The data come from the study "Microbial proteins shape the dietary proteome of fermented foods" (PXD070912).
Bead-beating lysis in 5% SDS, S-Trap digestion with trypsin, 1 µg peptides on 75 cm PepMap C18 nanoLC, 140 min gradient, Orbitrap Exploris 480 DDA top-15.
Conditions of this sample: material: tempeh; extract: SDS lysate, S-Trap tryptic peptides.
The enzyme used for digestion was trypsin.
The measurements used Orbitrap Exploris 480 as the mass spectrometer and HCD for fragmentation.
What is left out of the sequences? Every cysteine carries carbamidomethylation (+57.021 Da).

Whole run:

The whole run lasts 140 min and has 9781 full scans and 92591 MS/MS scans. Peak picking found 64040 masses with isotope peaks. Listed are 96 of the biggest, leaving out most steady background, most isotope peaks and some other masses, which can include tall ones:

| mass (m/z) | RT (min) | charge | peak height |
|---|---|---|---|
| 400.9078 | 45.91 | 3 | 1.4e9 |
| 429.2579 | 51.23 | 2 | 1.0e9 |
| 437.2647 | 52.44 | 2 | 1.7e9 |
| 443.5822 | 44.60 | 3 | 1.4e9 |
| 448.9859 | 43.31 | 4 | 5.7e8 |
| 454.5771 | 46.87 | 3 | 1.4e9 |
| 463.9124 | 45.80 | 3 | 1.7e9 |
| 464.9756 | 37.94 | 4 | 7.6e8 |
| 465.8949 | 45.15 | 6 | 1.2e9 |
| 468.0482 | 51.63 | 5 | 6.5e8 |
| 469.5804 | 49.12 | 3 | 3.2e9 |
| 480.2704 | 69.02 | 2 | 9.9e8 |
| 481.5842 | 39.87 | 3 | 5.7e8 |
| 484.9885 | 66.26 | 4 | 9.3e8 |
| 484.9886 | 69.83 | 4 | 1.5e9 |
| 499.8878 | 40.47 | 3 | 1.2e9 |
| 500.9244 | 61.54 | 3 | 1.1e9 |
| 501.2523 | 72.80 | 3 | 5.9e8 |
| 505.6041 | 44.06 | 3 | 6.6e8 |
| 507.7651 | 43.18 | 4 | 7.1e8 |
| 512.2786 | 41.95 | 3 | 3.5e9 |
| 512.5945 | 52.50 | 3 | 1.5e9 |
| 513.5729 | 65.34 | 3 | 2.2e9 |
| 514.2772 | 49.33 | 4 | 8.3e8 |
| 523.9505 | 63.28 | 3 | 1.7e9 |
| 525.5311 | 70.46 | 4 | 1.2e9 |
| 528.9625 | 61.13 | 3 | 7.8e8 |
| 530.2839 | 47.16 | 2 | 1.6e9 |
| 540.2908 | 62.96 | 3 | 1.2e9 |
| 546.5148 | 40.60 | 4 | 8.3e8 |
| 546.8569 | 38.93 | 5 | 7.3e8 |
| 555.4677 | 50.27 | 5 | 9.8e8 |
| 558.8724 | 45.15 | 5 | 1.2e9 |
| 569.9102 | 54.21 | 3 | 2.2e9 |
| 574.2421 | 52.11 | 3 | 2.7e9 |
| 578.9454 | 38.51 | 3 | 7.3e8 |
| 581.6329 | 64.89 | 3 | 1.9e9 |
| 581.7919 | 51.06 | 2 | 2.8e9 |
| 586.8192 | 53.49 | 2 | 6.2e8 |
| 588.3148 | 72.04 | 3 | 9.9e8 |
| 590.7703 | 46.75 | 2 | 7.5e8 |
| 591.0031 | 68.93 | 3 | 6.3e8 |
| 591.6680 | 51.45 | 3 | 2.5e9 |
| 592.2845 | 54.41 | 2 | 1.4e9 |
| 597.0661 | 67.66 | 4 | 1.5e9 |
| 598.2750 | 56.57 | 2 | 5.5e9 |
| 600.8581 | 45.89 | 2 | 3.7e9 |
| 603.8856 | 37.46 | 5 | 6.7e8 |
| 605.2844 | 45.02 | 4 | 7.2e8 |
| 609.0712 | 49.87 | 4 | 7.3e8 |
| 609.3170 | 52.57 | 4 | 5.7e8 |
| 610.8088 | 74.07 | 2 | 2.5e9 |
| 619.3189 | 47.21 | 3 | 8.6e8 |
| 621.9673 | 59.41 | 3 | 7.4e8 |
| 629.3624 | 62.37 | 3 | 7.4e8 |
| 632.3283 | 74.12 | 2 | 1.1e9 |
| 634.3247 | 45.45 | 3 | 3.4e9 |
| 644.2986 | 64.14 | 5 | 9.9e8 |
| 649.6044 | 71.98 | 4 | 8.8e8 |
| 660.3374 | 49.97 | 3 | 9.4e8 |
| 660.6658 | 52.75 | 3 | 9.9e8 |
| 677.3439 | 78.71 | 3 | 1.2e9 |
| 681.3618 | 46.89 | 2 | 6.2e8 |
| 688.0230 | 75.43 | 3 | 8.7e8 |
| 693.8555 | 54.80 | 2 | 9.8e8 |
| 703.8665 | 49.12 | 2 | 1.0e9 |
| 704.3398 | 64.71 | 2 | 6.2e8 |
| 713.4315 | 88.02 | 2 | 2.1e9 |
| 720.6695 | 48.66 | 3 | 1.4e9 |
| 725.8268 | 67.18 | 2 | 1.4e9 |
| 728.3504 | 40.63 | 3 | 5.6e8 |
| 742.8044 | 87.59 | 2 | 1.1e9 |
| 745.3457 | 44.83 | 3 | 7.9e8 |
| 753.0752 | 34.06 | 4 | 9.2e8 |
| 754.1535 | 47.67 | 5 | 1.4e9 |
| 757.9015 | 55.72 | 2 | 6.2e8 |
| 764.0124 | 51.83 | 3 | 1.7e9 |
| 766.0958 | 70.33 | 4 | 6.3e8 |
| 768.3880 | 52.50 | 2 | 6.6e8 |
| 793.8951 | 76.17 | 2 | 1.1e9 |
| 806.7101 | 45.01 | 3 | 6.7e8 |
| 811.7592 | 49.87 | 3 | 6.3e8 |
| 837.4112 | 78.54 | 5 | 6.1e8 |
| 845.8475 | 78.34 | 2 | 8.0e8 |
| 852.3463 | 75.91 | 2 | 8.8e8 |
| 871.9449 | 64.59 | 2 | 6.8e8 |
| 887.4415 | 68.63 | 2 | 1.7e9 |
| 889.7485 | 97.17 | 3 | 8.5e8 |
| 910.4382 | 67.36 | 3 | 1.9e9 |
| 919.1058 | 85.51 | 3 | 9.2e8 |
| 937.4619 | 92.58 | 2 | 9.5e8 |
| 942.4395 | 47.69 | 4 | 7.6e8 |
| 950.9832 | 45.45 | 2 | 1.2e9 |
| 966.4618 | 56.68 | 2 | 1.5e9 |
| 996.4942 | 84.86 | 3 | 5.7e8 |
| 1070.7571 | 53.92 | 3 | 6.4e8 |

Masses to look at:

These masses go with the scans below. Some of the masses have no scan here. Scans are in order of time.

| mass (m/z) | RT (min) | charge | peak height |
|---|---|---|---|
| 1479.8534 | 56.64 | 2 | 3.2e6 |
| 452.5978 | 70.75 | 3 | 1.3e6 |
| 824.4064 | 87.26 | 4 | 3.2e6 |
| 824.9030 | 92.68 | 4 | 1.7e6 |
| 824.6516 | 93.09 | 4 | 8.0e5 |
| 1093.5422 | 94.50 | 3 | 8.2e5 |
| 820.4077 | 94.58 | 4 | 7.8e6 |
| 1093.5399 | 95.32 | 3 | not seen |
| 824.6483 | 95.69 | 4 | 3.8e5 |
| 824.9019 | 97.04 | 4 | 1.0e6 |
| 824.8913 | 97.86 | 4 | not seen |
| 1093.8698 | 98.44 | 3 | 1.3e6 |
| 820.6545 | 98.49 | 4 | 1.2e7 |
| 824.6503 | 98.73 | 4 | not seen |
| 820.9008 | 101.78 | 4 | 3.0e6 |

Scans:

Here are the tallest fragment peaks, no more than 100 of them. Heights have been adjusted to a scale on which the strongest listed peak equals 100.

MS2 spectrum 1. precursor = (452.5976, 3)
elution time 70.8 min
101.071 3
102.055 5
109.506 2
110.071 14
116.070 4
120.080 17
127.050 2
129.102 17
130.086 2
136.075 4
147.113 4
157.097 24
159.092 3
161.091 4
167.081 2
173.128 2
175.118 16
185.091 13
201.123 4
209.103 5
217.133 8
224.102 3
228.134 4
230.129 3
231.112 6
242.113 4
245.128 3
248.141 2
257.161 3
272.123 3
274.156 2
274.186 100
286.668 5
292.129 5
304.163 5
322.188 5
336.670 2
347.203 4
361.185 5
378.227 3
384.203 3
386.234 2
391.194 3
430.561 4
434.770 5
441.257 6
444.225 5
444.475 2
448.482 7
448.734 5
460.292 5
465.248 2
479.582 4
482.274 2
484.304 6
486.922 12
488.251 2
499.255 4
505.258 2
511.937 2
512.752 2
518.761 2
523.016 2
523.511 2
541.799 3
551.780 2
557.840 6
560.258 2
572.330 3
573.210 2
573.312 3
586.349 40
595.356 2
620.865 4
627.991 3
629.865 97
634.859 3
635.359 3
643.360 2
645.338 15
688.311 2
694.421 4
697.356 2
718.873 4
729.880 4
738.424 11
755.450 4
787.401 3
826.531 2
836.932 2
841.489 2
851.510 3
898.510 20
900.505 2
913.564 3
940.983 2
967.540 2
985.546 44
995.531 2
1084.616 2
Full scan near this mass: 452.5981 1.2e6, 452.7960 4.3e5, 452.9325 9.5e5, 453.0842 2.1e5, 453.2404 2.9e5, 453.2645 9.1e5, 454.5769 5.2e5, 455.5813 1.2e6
Top hit: PSGFVLPIRDVR (99%)
Annotated peaks: 120.080 [Imm-F], 157.097 [a2], 167.081 [b2-H2O], 175.118 [y1], 185.091 [b2], 224.102 [b3-H2O], 242.113 [b3], 257.161 [y2-NH3], 274.186 [y2], 292.129 [internal SGF], 304.163 [internal GFV], 378.227 [y6(2+)], 391.194 [internal SGFV], 434.770 [y7(2+)], 482.274 [internal PIRD], 484.304 [y8(2+)], 488.251 [b5], 541.799 [b10(2+)], 557.840 [y9(2+)], 586.349 [y10(2+)], 620.865 [y11-H2O(2+)], 629.865 [y11(2+)], 738.424 [y6-NH3], 755.450 [y6], 851.510 [y7-NH3]

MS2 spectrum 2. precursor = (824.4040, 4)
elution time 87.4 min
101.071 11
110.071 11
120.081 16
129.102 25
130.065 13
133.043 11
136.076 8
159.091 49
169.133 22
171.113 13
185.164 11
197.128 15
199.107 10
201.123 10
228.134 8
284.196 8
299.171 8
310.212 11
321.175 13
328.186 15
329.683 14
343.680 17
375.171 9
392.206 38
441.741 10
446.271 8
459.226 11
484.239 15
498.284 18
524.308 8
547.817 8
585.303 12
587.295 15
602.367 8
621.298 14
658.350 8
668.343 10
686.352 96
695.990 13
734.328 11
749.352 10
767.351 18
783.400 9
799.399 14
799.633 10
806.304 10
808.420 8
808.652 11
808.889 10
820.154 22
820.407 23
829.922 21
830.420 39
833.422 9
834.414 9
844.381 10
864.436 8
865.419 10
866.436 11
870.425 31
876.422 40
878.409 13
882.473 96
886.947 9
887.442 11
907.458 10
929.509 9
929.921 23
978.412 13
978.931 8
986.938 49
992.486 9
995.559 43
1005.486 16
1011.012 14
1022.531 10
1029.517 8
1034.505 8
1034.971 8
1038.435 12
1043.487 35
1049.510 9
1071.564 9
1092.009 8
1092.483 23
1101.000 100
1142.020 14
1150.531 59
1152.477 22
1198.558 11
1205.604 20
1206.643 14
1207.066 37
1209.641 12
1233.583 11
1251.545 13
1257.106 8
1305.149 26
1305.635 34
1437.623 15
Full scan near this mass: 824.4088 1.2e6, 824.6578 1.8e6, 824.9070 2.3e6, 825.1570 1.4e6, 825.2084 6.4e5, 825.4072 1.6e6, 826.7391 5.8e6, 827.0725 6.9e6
Top hit: TPLM[Oxidation]QVPVLVDLNGNHLWVNCEQHYSSK (90%); alternatively PTLM[Oxidation]QVPVLVDLNGNHLWVNCEQHYSSK (5%)
Two adjacent residues could be the other way round.
Annotated peaks for the leading candidate: 101.071 [Imm-Q], 110.071 [Imm-H], 129.102 [y1-H2O], 133.043 [Imm-C(cam)], 136.076 [Imm-Y], 159.091 [Imm-W], 169.133 [internal VP-CO], 171.113 [a2], 197.128 [internal VP], 199.107 [b2], 228.134 [internal QV], 284.196 [a3], 310.212 [internal PVL], 321.175 [y3], 328.186 [internal LVD], 375.171 [internal M[Oxidation]QV], 459.226 [b4], 484.239 [y4], 524.308 [internal PVLVD], 585.303 [internal PLM[Oxidation]QV], 587.295 [b5], 621.298 [y5], 668.343 [b6-H2O], 686.352 [b6], 695.990 [y17(3+)], 734.328 [y18(3+)], 749.352 [y6], 767.351 [y19(3+)], 783.400 [b7], 820.154 [parent-NH3(4+)], 820.407 [parent-NH3(4+) 13C], 844.381 [y13(2+)], 864.436 [b16-NH3(2+)], 870.425 [y22(3+)], 878.409 [y7], 882.473 [b8], 929.509 [b17(2+)], 929.921 [y15(2+)], 978.412 [y16-NH3(2+)], 986.938 [y16(2+)], 995.559 [b9], 1022.531 [b18(2+)], 1034.971 [y17-NH3(2+)], 1038.435 [y8], 1043.487 [y17(2+)], 1092.009 [y18-H2O(2+)], 1092.483 [y18-NH3(2+)], 1101.000 [y18(2+)], 1142.020 [y19-NH3(2+)], 1150.531 [y19(2+)], 1152.477 [y9], 1198.558 [y20-NH3(2+)], 1207.066 [y20(2+)], 1209.641 [b11], 1251.545 [y10], 1305.149 [y22(2+)], 1437.623 [y11]

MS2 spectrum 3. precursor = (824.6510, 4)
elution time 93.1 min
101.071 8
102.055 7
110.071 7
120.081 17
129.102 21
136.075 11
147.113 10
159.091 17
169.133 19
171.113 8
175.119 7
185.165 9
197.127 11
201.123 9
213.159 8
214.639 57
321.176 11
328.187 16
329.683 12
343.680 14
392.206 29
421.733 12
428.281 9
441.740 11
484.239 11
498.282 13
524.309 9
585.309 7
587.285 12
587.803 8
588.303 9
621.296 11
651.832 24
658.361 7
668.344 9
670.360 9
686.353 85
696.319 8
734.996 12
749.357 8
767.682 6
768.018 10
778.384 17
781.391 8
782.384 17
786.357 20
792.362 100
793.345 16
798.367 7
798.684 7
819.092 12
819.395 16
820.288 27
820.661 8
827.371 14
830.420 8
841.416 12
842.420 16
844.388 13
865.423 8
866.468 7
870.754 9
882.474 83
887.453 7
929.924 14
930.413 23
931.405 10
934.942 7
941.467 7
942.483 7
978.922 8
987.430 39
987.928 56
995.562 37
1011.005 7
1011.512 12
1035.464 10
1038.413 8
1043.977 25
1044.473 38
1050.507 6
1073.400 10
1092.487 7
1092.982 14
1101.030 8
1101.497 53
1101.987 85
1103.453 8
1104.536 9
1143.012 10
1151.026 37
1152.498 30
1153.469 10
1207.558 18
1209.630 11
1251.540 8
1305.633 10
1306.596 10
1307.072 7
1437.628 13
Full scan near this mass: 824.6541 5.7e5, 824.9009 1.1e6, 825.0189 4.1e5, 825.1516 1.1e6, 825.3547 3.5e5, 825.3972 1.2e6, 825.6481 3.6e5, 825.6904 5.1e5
Against scan 2, this peptide measures about 0.99 Da heavier. The peaks in common include that scan's y4, y5, y6, y8, y10, y11, y13(2+) and y15(2+). Moved by the same mass, divided by the ion's charge: scan 2's y16(2+) to 987.430, y17(2+) to 1043.977, y17(3+) to 696.319, y18(2+) to 1101.497, y19(2+) to 1151.026.
Top hit: TPLM[Oxidation]QVPVLVDLN[Deamidated]GNHLWVNCEQHYSSK (60%); alternatively TP[Oxidation]LMQVPVLVDLNGN[Deamidated]HLWVNCEQHYSSK (20%); alternatively TPLM[Oxidation]QVPVLVDLNGN[Deamidated]HLWVNCEQHYSSK (15%)
The fragments leave the site open.
Annotated peaks for the leading candidate: 101.071 [Imm-Q], 102.055 [Imm-E], 110.071 [Imm-H], 129.102 [y1-H2O], 136.075 [Imm-Y], 147.113 [y1], 159.091 [Imm-W], 171.113 [a2], 321.176 [y3], 328.187 [internal LVD], 484.239 [y4], 524.309 [internal PVLVD], 585.309 [internal PLM[Oxidation]QV], 587.285 [b5], 621.296 [y5], 658.361 [a6], 668.344 [b6-H2O], 686.353 [b6], 696.319 [y17(3+)], 749.357 [y6], 767.682 [y19(3+)], 768.018 [y19(3+) 13C], 844.388 [y13(2+)], 870.754 [y22(3+)], 882.474 [b8], 929.924 [y15(2+)], 978.922 [y16-NH3(2+)], 987.430 [y16(2+)], 987.928 [y16(2+) 13C], 995.562 [b9], 1035.464 [y17-NH3(2+)], 1038.413 [y8], 1043.977 [y17(2+)], 1044.473 [y17(2+) 13C], 1050.507 [b27(3+)], 1092.487 [y18-H2O(2+)], 1092.982 [y18-NH3(2+)], 1101.497 [y18(2+)], 1151.026 [y19(2+)], 1207.558 [y20(2+)], 1251.540 [y10], 1305.633 [y22(2+)], 1437.628 [y11]

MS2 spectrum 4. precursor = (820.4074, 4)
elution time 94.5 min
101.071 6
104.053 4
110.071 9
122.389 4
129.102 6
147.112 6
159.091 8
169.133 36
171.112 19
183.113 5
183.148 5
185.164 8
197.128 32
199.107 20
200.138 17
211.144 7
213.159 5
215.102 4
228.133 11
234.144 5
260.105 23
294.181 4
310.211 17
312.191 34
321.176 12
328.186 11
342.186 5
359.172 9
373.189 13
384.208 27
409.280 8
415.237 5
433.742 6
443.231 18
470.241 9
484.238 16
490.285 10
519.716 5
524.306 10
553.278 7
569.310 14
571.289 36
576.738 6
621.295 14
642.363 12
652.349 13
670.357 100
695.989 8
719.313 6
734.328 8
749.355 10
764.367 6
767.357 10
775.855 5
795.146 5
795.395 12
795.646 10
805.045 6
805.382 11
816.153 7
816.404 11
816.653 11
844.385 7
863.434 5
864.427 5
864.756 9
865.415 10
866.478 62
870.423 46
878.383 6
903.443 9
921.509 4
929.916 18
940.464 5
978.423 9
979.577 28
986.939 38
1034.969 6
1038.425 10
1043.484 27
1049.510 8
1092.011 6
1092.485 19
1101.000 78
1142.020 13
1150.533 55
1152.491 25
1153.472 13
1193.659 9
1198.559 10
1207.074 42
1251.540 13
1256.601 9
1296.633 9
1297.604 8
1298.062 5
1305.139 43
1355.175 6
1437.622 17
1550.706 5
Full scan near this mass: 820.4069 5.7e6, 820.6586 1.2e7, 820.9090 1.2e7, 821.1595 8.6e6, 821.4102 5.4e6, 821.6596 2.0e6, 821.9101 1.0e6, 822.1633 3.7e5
Compared with scan 2, this peptide measures about 15.99 Da lighter. The peaks in common include scan 2's y17(3+), y18(2+), y18(3+), y19(2+), y19(3+), y20(2+), y22(2+) and y22(3+). Moved by the same mass, divided by the ion's charge: that scan's b4 to 443.231, b6 to 670.357, b8 to 866.478, b11 to 1193.659, b17(2+) to 921.509.
Top hit: TPLMQVPVLVDLNGNHLWVNCEQHYSSK (98%)
Annotated peaks: 101.071 [Imm-Q], 104.053 [Imm-M], 110.071 [Imm-H], 129.102 [y1-H2O], 147.112 [y1], 159.091 [Imm-W], 169.133 [internal VP-CO], 171.112 [a2], 183.148 [internal PL-CO], 185.164 [internal VL-CO], 197.128 [internal VP], 199.107 [b2], 200.138 [internal QV-CO], 211.144 [internal PL], 213.159 [internal VL], 215.102 [internal VD], 228.133 [internal QV], 234.144 [y2], 260.105 [internal MQ], 294.181 [b3-H2O], 310.211 [internal PVL], 312.191 [b3], 321.176 [y3], 328.186 [internal LVD], 342.186 [internal PLM], 359.172 [internal MQV], 373.189 [internal LMQ], 409.280 [internal VPVL], 415.237 [a4], 443.231 [b4], 470.241 [internal PLMQ], 484.238 [y4], 519.716 [y8(2+)], 524.306 [internal PVLVD], 553.278 [b5-H2O], 569.310 [internal PLMQV], 571.289 [b5], 576.738 [y9(2+)], 621.295 [y5], 642.363 [a6], 652.349 [b6-H2O], 670.357 [b6], 695.989 [y17(3+)], 719.313 [y11(2+)], 734.328 [y18(3+)], 749.355 [y6], 767.357 [y19(3+)], 775.855 [y12(2+)], 795.146 [y27(4+)], 795.395 [y27(4+) 13C], 795.646 [y27(4+) 13C2], 805.045 [y20(3+)], 805.382 [y20(3+) 13C], 816.153 [parent-NH3(4+)], 816.404 [parent-NH3(4+) 13C], 816.653 [parent-NH3(4+) 13C2], 844.385 [y13(2+)], 866.478 [b8], 870.423 [y22(3+)], 903.443 [y23(3+)], 921.509 [b17(2+)], 929.916 [y15(2+)], 978.423 [y16-NH3(2+)], 986.939 [y16(2+)], 1034.969 [y17-NH3(2+)], 1038.425 [y8], 1043.484 [y17(2+)], 1092.485 [y18-NH3(2+)], 1101.000 [y18(2+)], 1142.020 [y19-NH3(2+)], 1150.533 [y19(2+)], 1193.659 [b11], 1198.559 [y20-NH3(2+)], 1207.074 [y20(2+)], 1251.540 [y10], 1256.601 [y21(2+)], 1305.139 [y22(2+)], 1437.622 [y11], 1550.706 [y12]

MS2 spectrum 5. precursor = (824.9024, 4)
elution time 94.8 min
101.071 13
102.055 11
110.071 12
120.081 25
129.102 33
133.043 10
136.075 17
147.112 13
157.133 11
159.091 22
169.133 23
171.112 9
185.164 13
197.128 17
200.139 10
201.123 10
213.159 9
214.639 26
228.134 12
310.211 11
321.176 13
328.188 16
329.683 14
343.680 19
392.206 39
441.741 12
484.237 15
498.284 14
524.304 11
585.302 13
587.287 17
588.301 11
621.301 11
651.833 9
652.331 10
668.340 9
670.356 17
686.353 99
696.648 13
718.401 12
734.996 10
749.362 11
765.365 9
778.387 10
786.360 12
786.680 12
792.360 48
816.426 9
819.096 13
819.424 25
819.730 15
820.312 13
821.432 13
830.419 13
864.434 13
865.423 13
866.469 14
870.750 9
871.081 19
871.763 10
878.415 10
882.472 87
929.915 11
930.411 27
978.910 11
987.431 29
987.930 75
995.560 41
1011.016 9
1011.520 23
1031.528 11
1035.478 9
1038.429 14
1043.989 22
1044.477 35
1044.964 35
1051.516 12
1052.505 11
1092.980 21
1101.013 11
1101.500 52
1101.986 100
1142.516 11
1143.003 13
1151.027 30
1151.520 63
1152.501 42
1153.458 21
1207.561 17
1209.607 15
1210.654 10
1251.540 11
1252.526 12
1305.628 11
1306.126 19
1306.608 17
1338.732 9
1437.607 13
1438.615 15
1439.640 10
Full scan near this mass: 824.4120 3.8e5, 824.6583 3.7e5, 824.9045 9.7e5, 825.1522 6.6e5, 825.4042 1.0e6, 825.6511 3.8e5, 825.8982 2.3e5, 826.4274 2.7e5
Top hit: TPLM[Oxidation]QVPVLVDLNGNHLWVN[Deamidated]CEQHYSSK as its M+1 isotope (65%); alternatively TP[Oxidation]LMQVPVLVDLN[Deamidated]GNHLWVN[Deamidated]CEQHYSSK (10%); alternatively TPLM[Oxidation]QVPVLVDLN[Deamidated]GNHLWVN[Deamidated]CEQHYSSK (10%); alternatively another sequence or form (15%)
Annotated peaks for the leading candidate: 101.071 [Imm-Q], 102.055 [Imm-E], 110.071 [Imm-H], 129.102 [y1-H2O], 133.043 [Imm-C(cam)], 136.075 [Imm-Y], 147.112 [y1], 159.091 [Imm-W], 171.112 [a2], 310.211 [internal PVL], 321.176 [y3], 328.188 [internal LVD], 484.237 [y4], 585.302 [internal PLM[Oxidation]QV], 587.287 [b5], 621.301 [y5], 668.340 [b6-H2O], 686.353 [b6], 749.362 [y6], 864.434 [b16-NH3(2+)], 870.750 [y22(3+)], 871.081 [y22(3+) 13C], 878.415 [y7], 882.472 [b8], 930.411 [y15(2+)], 978.910 [y16-NH3(2+)], 987.431 [y16(2+)], 987.930 [y16(2+) 13C], 995.560 [b9], 1035.478 [y17-NH3(2+)], 1038.429 [y8], 1043.989 [y17(2+)], 1092.980 [y18-NH3(2+)], 1101.500 [y18(2+)], 1142.516 [y19-NH3(2+)], 1151.027 [y19(2+)], 1151.520 [y19(2+) 13C], 1153.458 [y9], 1207.561 [y20(2+)], 1209.607 [b21(2+)], 1252.526 [y10], 1305.628 [y22(2+)], 1306.126 [y22(2+) 13C], 1438.615 [y11]

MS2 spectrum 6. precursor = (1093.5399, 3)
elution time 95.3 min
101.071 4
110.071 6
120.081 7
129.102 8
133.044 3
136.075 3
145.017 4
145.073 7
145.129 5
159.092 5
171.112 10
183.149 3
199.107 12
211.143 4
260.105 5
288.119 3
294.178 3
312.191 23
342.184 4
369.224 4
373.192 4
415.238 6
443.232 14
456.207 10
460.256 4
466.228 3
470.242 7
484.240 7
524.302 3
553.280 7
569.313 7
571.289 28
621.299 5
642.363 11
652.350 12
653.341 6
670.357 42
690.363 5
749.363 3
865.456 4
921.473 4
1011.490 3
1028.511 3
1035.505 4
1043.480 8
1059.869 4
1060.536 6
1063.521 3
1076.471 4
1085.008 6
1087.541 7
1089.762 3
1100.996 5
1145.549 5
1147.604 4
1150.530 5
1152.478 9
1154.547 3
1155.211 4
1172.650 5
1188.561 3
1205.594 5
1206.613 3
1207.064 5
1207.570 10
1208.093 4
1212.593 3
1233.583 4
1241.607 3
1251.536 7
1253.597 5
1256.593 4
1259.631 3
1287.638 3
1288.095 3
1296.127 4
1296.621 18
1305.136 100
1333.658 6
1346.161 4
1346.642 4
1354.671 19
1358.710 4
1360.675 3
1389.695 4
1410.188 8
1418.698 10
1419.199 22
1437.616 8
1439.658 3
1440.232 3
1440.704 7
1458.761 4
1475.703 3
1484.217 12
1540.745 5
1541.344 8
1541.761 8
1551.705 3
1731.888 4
Same neutral mass as scan 4, at another charge. Shared peaks include scan 4's y10, y11, y17(2+), y18(2+), y19(2+), y20(2+), y21(2+) and y22(2+).
Top hit: TPLMQVPVLVDLNGNHLWVNCEQHYSSK (99%)
Annotated peaks: 101.071 [Imm-Q], 110.071 [Imm-H], 129.102 [y1-H2O], 133.044 [Imm-C(cam)], 136.075 [Imm-Y], 159.092 [Imm-W], 171.112 [a2], 183.149 [internal PL-CO], 199.107 [b2], 211.143 [internal PL], 260.105 [internal MQ], 294.178 [b3-H2O], 312.191 [b3], 342.184 [internal PLM], 373.192 [internal LMQ], 415.238 [a4], 443.232 [b4], 466.228 [y4-H2O], 470.242 [internal PLMQ], 484.240 [y4], 553.280 [b5-H2O], 569.313 [internal PLMQV], 571.289 [b5], 621.299 [y5], 642.363 [a6], 652.350 [b6-H2O], 653.341 [b6-NH3], 670.357 [b6], 749.363 [y6], 1043.480 [y17(2+)], 1087.541 [parent-H2O(3+)], 1100.996 [y18(2+)], 1150.530 [y19(2+)], 1152.478 [y9], 1207.064 [y20(2+)], 1207.570 [y20(2+) 13C], 1251.536 [y10], 1256.593 [y21(2+)], 1296.127 [y22-H2O(2+)], 1296.621 [y22-NH3(2+)], 1305.136 [y22(2+)], 1346.161 [y23-NH3(2+)], 1354.671 [y23(2+)], 1389.695 [b24-NH3(2+)], 1410.188 [y24-NH3(2+)], 1418.698 [y24(2+)], 1419.199 [y24(2+) 13C], 1437.616 [y11], 1475.703 [y25-NH3(2+)], 1484.217 [y25(2+)], 1540.745 [y26(2+)]

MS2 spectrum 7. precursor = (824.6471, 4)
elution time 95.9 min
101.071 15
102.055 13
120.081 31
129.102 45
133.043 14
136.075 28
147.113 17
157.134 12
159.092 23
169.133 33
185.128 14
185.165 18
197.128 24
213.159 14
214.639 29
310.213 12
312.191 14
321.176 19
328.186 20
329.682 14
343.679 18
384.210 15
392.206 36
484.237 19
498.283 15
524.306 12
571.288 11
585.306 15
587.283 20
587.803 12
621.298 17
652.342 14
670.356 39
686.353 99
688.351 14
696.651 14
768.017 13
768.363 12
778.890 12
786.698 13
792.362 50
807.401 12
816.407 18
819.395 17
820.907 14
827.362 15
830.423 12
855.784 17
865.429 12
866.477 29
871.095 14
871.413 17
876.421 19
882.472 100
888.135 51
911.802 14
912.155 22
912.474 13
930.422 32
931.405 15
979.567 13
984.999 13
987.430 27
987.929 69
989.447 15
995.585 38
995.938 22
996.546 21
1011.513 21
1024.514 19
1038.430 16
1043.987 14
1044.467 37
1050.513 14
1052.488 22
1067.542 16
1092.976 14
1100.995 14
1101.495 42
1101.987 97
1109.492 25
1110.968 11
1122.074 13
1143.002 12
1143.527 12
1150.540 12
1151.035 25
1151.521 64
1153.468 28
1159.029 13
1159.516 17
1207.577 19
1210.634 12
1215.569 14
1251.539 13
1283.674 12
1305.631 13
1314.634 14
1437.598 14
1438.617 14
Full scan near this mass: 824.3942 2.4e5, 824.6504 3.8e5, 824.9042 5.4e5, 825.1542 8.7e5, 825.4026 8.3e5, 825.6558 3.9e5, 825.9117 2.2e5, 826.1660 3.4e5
Top hit: TPLM[Oxidation]QVPVLVDLN[Deamidated]GNHLWVNCEQHYSSK (30%); alternatively TPLM[Oxidation]QVPVLVDLNGN[Deamidated]HLWVNCEQHYSSK (30%); alternatively TPLM[Oxidation]QVPVLVDLNGNHLWVN[Deamidated]CEQHYSSK (30%)
The fragments leave the site open.
Annotated peaks for the leading candidate: 101.071 [Imm-Q], 102.055 [Imm-E], 129.102 [y1-H2O], 133.043 [Imm-C(cam)], 136.075 [Imm-Y], 147.113 [y1], 159.092 [Imm-W], 310.213 [internal PVL], 312.191 [b3], 321.176 [y3], 328.186 [internal LVD], 484.237 [y4], 524.306 [internal PVLVD], 585.306 [internal PLM[Oxidation]QV], 587.283 [b5], 621.298 [y5], 686.353 [b6], 882.472 [b8], 987.430 [y16(2+)], 1038.430 [y8], 1043.987 [y17(2+)], 1050.513 [b27(3+)], 1092.976 [y18-NH3(2+)], 1101.495 [y18(2+)], 1101.987 [y18(2+) 13C], 1151.035 [y19(2+)], 1207.577 [y20(2+)], 1251.539 [y10], 1305.631 [y22(2+)], 1437.598 [y11]

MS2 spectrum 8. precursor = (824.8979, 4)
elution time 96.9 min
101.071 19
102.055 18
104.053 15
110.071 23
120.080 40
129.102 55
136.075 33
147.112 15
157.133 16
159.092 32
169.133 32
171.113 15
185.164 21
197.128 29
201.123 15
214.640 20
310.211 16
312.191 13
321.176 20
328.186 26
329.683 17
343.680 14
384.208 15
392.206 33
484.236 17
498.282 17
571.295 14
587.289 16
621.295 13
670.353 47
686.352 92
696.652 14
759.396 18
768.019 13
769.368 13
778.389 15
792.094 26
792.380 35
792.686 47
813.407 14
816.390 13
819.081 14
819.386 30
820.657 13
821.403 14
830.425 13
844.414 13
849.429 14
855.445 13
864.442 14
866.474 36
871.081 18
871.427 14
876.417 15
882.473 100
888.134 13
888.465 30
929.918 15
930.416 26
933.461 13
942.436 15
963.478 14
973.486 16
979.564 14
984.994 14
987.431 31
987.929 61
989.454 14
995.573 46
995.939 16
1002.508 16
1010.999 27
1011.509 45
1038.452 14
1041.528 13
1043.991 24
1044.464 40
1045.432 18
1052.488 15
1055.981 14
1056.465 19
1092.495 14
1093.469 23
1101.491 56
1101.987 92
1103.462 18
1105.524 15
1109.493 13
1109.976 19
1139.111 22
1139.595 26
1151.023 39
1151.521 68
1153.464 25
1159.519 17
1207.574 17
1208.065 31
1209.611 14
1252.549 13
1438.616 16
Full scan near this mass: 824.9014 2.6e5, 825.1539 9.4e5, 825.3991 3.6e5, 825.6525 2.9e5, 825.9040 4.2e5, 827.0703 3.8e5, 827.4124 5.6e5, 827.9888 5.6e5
Relative to scan 2, the neutral mass is about 1.98 Da heavier. The peaks in common include that scan's b5, b6, b8, b9, y3, y4 and y5. Shifted by that mass, divided by the ion's charge: that scan's y16(2+) to 987.929, y17(2+) to 1044.464, y17(3+) to 696.652, y18(2+) to 1101.987, y19(2+) to 1151.521.
Top hit: TPLM[Oxidation]QVPVLVDLN[Deamidated]GNHLWVN[Deamidated]CEQHYSSK (90%); alternatively TPLM[Oxidation]QVPVLVDLN[Deamidated]GNHLWVNCEQ[Deamidated]HYSSK (10%)
The fragments leave the site open.
Annotated peaks for the leading candidate: 101.071 [Imm-Q], 102.055 [Imm-E], 104.053 [Imm-M], 110.071 [Imm-H], 129.102 [y1-H2O], 136.075 [Imm-Y], 147.112 [y1], 159.092 [Imm-W], 171.113 [a2], 310.211 [internal PVL], 312.191 [b3], 321.176 [y3], 328.186 [internal LVD], 484.236 [y4], 587.289 [b5], 621.295 [y5], 686.352 [b6], 696.652 [y17(3+)], 768.019 [y19(3+)], 820.657 [parent-NH3(4+)], 864.442 [b16-H2O(2+)], 871.081 [y22(3+)], 882.473 [b8], 930.416 [y15(2+)], 987.929 [y16(2+)], 995.573 [b9], 1044.464 [y17(2+)], 1093.469 [y18-NH3(2+)], 1101.987 [y18(2+)], 1151.521 [y19(2+)], 1153.464 [y9], 1208.065 [y20(2+)], 1252.549 [y10], 1438.616 [y11]

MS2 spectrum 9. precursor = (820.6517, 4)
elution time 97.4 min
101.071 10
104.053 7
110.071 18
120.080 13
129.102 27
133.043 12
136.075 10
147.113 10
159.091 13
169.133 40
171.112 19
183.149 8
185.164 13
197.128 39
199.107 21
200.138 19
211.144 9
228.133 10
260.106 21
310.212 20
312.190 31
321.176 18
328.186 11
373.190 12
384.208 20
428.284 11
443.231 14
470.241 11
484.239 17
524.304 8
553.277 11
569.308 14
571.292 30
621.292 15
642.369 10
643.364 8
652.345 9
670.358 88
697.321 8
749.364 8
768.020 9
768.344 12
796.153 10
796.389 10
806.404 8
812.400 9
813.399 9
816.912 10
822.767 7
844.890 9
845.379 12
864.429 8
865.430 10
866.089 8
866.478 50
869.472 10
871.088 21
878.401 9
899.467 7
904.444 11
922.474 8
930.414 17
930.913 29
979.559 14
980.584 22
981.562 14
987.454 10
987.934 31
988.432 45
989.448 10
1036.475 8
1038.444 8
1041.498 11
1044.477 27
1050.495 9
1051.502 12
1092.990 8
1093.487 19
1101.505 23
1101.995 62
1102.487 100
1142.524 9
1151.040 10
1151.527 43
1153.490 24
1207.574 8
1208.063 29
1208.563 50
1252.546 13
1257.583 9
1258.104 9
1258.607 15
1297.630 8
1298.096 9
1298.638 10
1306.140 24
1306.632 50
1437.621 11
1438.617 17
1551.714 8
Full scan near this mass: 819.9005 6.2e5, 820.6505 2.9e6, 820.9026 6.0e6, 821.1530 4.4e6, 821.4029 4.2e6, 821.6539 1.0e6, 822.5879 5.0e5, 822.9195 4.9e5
Relative to scan 4, this peptide measures about 0.98 Da heavier. Recurring here: that scan's b6, b8, y1, y3, y4, y5, y6 and y8. Shifted by that mass, divided by the ion's charge: scan 4's y11 to 1438.617, y12 to 1551.714, y13(2+) to 844.890, y15(2+) to 930.414, y18(2+) to 1101.505.
Top hit: TPLMQVPVLVDLNGNHLWVN[Deamidated]CEQHYSSK (90%)
Annotated peaks: 101.071 [Imm-Q], 104.053 [Imm-M], 110.071 [Imm-H], 129.102 [y1-H2O], 133.043 [Imm-C(cam)], 136.075 [Imm-Y], 147.113 [y1], 159.091 [Imm-W], 171.112 [a2], 199.107 [b2], 310.212 [internal PVL], 312.190 [b3], 321.176 [y3], 328.186 [internal LVD], 373.190 [internal LMQ], 443.231 [b4], 470.241 [internal PLMQ], 484.239 [y4], 524.304 [internal PVLVD], 553.277 [b5-H2O], 569.308 [internal PLMQV], 571.292 [b5], 621.292 [y5], 642.369 [a6], 652.345 [b6-H2O], 670.358 [b6], 749.364 [y6], 844.890 [y13(2+)], 866.478 [b8], 878.401 [y7], 930.414 [y15(2+)], 930.913 [y15(2+) 13C], 979.559 [b9], 1038.444 [y8], 1092.990 [y18-NH3(2+)], 1093.487 [y18-NH3(2+) 13C], 1101.505 [y18(2+)], 1142.524 [y19-NH3(2+)], 1151.040 [y19(2+)], 1207.574 [y20(2+)], 1252.546 [y10], 1438.617 [y11], 1551.714 [y12]

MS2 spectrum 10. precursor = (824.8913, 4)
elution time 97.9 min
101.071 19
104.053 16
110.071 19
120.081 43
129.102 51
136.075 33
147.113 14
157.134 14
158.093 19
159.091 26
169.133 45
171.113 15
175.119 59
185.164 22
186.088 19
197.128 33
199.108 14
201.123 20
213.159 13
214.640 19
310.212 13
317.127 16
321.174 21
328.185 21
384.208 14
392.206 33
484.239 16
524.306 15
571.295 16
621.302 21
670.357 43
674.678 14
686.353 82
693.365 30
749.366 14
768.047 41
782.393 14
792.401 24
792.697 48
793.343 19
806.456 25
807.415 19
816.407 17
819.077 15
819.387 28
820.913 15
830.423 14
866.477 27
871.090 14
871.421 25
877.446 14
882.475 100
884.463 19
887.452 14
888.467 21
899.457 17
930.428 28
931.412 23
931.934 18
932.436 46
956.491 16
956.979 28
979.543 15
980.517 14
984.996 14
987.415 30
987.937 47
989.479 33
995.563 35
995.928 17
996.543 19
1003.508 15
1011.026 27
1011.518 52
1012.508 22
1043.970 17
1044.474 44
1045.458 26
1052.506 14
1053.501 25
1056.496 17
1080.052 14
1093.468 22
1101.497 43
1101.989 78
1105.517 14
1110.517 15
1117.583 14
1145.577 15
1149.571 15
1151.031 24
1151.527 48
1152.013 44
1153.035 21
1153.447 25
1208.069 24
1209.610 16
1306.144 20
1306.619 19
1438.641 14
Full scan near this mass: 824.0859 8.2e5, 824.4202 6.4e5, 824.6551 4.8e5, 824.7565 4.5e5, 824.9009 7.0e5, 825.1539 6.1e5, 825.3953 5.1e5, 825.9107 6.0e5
Top hit: TPLM[Oxidation]QVPVLVDLN[Deamidated]GNHLWVN[Deamidated]CEQHYSSK (45%); alternatively TPLMQVP[Oxidation]VLVDLN[Deamidated]GNHLWVN[Deamidated]CEQHYSSK (25%); alternatively TPLM[Oxidation]QVPVLVDLN[Deamidated]GN[Deamidated]HLWVNCEQHYSSK (10%); alternatively another sequence or form (20%)
The fragments leave the site open.
Annotated peaks for the leading candidate: 101.071 [Imm-Q], 104.053 [Imm-M], 110.071 [Imm-H], 129.102 [y1-H2O], 136.075 [Imm-Y], 147.113 [y1], 159.091 [Imm-W], 171.113 [a2], 199.108 [b2], 310.212 [internal PVL], 321.174 [y3], 328.185 [internal LVD], 484.239 [y4], 524.306 [internal PVLVD], 621.302 [y5], 686.353 [b6], 749.366 [y6], 871.090 [y22(3+)], 871.421 [y22(3+) 13C], 882.475 [b8], 930.428 [y15(2+)], 987.937 [y16(2+)], 995.563 [b9], 1044.474 [y17(2+)], 1093.468 [y18-NH3(2+)], 1101.989 [y18(2+)], 1151.527 [y19(2+)], 1153.447 [y9], 1208.069 [y20(2+)]

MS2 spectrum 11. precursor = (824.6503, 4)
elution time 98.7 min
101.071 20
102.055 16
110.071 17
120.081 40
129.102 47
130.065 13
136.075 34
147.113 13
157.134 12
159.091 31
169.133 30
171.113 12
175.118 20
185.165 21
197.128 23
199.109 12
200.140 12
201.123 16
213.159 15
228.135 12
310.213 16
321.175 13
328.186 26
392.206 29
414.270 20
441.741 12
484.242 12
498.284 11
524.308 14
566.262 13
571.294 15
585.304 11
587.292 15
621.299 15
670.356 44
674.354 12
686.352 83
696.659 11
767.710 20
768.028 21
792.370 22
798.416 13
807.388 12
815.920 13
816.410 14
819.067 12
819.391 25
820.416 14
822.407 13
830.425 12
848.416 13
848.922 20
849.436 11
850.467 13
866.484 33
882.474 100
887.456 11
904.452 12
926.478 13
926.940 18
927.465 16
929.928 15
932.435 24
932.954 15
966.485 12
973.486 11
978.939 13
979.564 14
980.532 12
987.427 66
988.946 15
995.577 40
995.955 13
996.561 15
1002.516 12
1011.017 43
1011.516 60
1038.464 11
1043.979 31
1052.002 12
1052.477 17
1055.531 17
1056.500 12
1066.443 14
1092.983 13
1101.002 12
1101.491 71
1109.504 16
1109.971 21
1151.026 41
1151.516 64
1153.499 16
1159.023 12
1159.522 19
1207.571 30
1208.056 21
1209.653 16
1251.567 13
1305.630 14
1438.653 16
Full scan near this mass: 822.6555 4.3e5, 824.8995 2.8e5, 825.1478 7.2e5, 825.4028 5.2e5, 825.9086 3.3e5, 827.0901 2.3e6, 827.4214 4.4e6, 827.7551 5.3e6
Relative to scan 8, the neutral mass is about 0.99 Da lighter. Recurring here: that scan's b5, b6, b8, b9, y1, y3, y4 and y5. Moved by the same mass, divided by the ion's charge: scan 8's y10 to 1251.567, y15(2+) to 929.928, y16(2+) to 987.427, y17(2+) to 1043.979, y18(2+) to 1101.491.
Top hit: TPLM[Oxidation]QVPVLVDLN[Deamidated]GNHLWVNCEQHYSSK (90%)
Annotated peaks: 101.071 [Imm-Q], 102.055 [Imm-E], 110.071 [Imm-H], 129.102 [y1-H2O], 136.075 [Imm-Y], 147.113 [y1], 159.091 [Imm-W], 171.113 [a2], 199.109 [b2], 310.213 [internal PVL], 321.175 [y3], 328.186 [internal LVD], 484.242 [y4], 524.308 [internal PVLVD], 585.304 [internal PLM[Oxidation]QV], 587.292 [b5], 621.299 [y5], 686.352 [b6], 882.474 [b8], 929.928 [y15(2+)], 987.427 [y16(2+)], 995.577 [b9], 1043.979 [y17(2+)], 1092.983 [y18-NH3(2+)], 1101.491 [y18(2+)], 1151.026 [y19(2+)], 1207.571 [y20(2+)], 1209.653 [b11], 1251.567 [y10], 1305.630 [y22(2+)]

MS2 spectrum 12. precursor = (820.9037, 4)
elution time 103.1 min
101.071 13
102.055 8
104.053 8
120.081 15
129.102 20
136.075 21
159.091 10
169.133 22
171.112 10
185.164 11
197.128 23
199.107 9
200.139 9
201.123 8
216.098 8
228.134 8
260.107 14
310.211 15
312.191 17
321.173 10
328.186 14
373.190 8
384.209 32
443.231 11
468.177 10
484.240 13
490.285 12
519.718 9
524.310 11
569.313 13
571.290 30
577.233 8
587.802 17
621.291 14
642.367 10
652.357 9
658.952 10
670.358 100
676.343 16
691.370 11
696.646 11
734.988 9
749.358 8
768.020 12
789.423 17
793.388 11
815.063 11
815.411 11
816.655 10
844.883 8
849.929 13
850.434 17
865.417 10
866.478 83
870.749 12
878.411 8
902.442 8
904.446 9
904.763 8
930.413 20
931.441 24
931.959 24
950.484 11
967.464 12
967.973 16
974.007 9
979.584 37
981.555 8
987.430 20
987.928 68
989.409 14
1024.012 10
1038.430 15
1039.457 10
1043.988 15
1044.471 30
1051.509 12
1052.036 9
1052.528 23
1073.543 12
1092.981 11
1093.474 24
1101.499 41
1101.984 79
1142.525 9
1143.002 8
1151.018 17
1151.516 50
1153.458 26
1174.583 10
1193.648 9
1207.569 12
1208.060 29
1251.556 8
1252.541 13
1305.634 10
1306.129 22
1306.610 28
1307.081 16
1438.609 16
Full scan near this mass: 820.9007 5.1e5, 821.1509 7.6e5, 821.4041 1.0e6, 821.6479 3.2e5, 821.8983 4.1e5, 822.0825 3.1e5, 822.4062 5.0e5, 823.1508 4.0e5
Relative to scan 9, the neutral mass is about 1.01 Da heavier. Recurring here: that scan's y5, y6, y7, y8, y10, y11, y13(2+) and y15(2+). Shifted by that mass, divided by the ion's charge: that scan's y20(2+) to 1208.060.
Top hit: TPLMQVPVLVDLN[Deamidated]GNHLWVN[Deamidated]CEQHYSSK (80%); alternatively TPLMQVPVLVDLNGNHLWVN[Deamidated]CEQHYSSK as its M+1 isotope (15%)
The 1 Da shift has two readings: isotope or deamidation.
Annotated peaks for the leading candidate: 101.071 [Imm-Q], 102.055 [Imm-E], 104.053 [Imm-M], 129.102 [y1-H2O], 136.075 [Imm-Y], 159.091 [Imm-W], 169.133 [internal VP-CO], 171.112 [a2], 197.128 [internal VP], 199.107 [b2], 200.139 [internal QV-CO], 228.134 [internal QV], 260.107 [internal MQ], 310.211 [internal PVL], 312.191 [b3], 321.173 [y3], 328.186 [internal LVD], 373.190 [internal LMQ], 443.231 [b4], 484.240 [y4], 519.718 [y8(2+)], 524.310 [internal PVLVD], 569.313 [internal PLMQV], 571.290 [b5], 577.233 [y9(2+)], 621.291 [y5], 642.367 [a6], 652.357 [b6-H2O], 658.952 [y16(3+)], 670.358 [b6], 696.646 [y17(3+)], 734.988 [y18(3+)], 749.358 [y6], 768.020 [y19(3+)], 816.655 [parent-NH3(4+)], 844.883 [y13(2+)], 866.478 [b8], 878.411 [y7], 930.413 [y15(2+)], 979.584 [b9], 987.928 [y16(2+)], 1038.430 [y8], 1044.471 [y17(2+)], 1092.981 [y18-H2O(2+)], 1093.474 [y18-NH3(2+)], 1101.984 [y18(2+)], 1142.525 [y19-H2O(2+)], 1143.002 [y19-NH3(2+)], 1151.516 [y19(2+)], 1153.458 [y9], 1193.648 [b11], 1208.060 [y20(2+)], 1252.541 [y10], 1306.129 [y22(2+)], 1438.609 [y11]

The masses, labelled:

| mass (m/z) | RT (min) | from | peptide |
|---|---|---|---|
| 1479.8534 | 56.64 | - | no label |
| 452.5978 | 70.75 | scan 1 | PSGFVLPIRDVR |
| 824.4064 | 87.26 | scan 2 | TPLM[Oxidation]QVPVLVDLNGNHLWVNCEQHYSSK |
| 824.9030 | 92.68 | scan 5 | TPLM[Oxidation]QVPVLVDLNGNHLWVN[Deamidated]CEQHYSSK as its M+1 isotope (modification uncertain) |
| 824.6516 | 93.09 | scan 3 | TPLM[Oxidation]QVPVLVDLN[Deamidated]GNHLWVNCEQHYSSK (site uncertain) |
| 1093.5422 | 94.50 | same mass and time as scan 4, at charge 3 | TPLMQVPVLVDLNGNHLWVNCEQHYSSK |
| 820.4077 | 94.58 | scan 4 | TPLMQVPVLVDLNGNHLWVNCEQHYSSK |
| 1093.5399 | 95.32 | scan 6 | TPLMQVPVLVDLNGNHLWVNCEQHYSSK |
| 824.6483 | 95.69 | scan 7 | TPLM[Oxidation]QVPVLVDLN[Deamidated]GNHLWVNCEQHYSSK (site uncertain) |
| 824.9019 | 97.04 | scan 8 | TPLM[Oxidation]QVPVLVDLN[Deamidated]GNHLWVN[Deamidated]CEQHYSSK (site uncertain) |
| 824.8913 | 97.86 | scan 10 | TPLM[Oxidation]QVPVLVDLN[Deamidated]GNHLWVN[Deamidated]CEQHYSSK (site uncertain) |
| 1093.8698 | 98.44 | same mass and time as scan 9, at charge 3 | TPLMQVPVLVDLNGNHLWVN[Deamidated]CEQHYSSK |
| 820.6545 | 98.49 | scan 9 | TPLMQVPVLVDLNGNHLWVN[Deamidated]CEQHYSSK |
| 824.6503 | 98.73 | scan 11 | TPLM[Oxidation]QVPVLVDLN[Deamidated]GNHLWVNCEQHYSSK |
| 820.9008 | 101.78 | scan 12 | TPLMQVPVLVDLN[Deamidated]GNHLWVN[Deamidated]CEQHYSSK (uncertain) |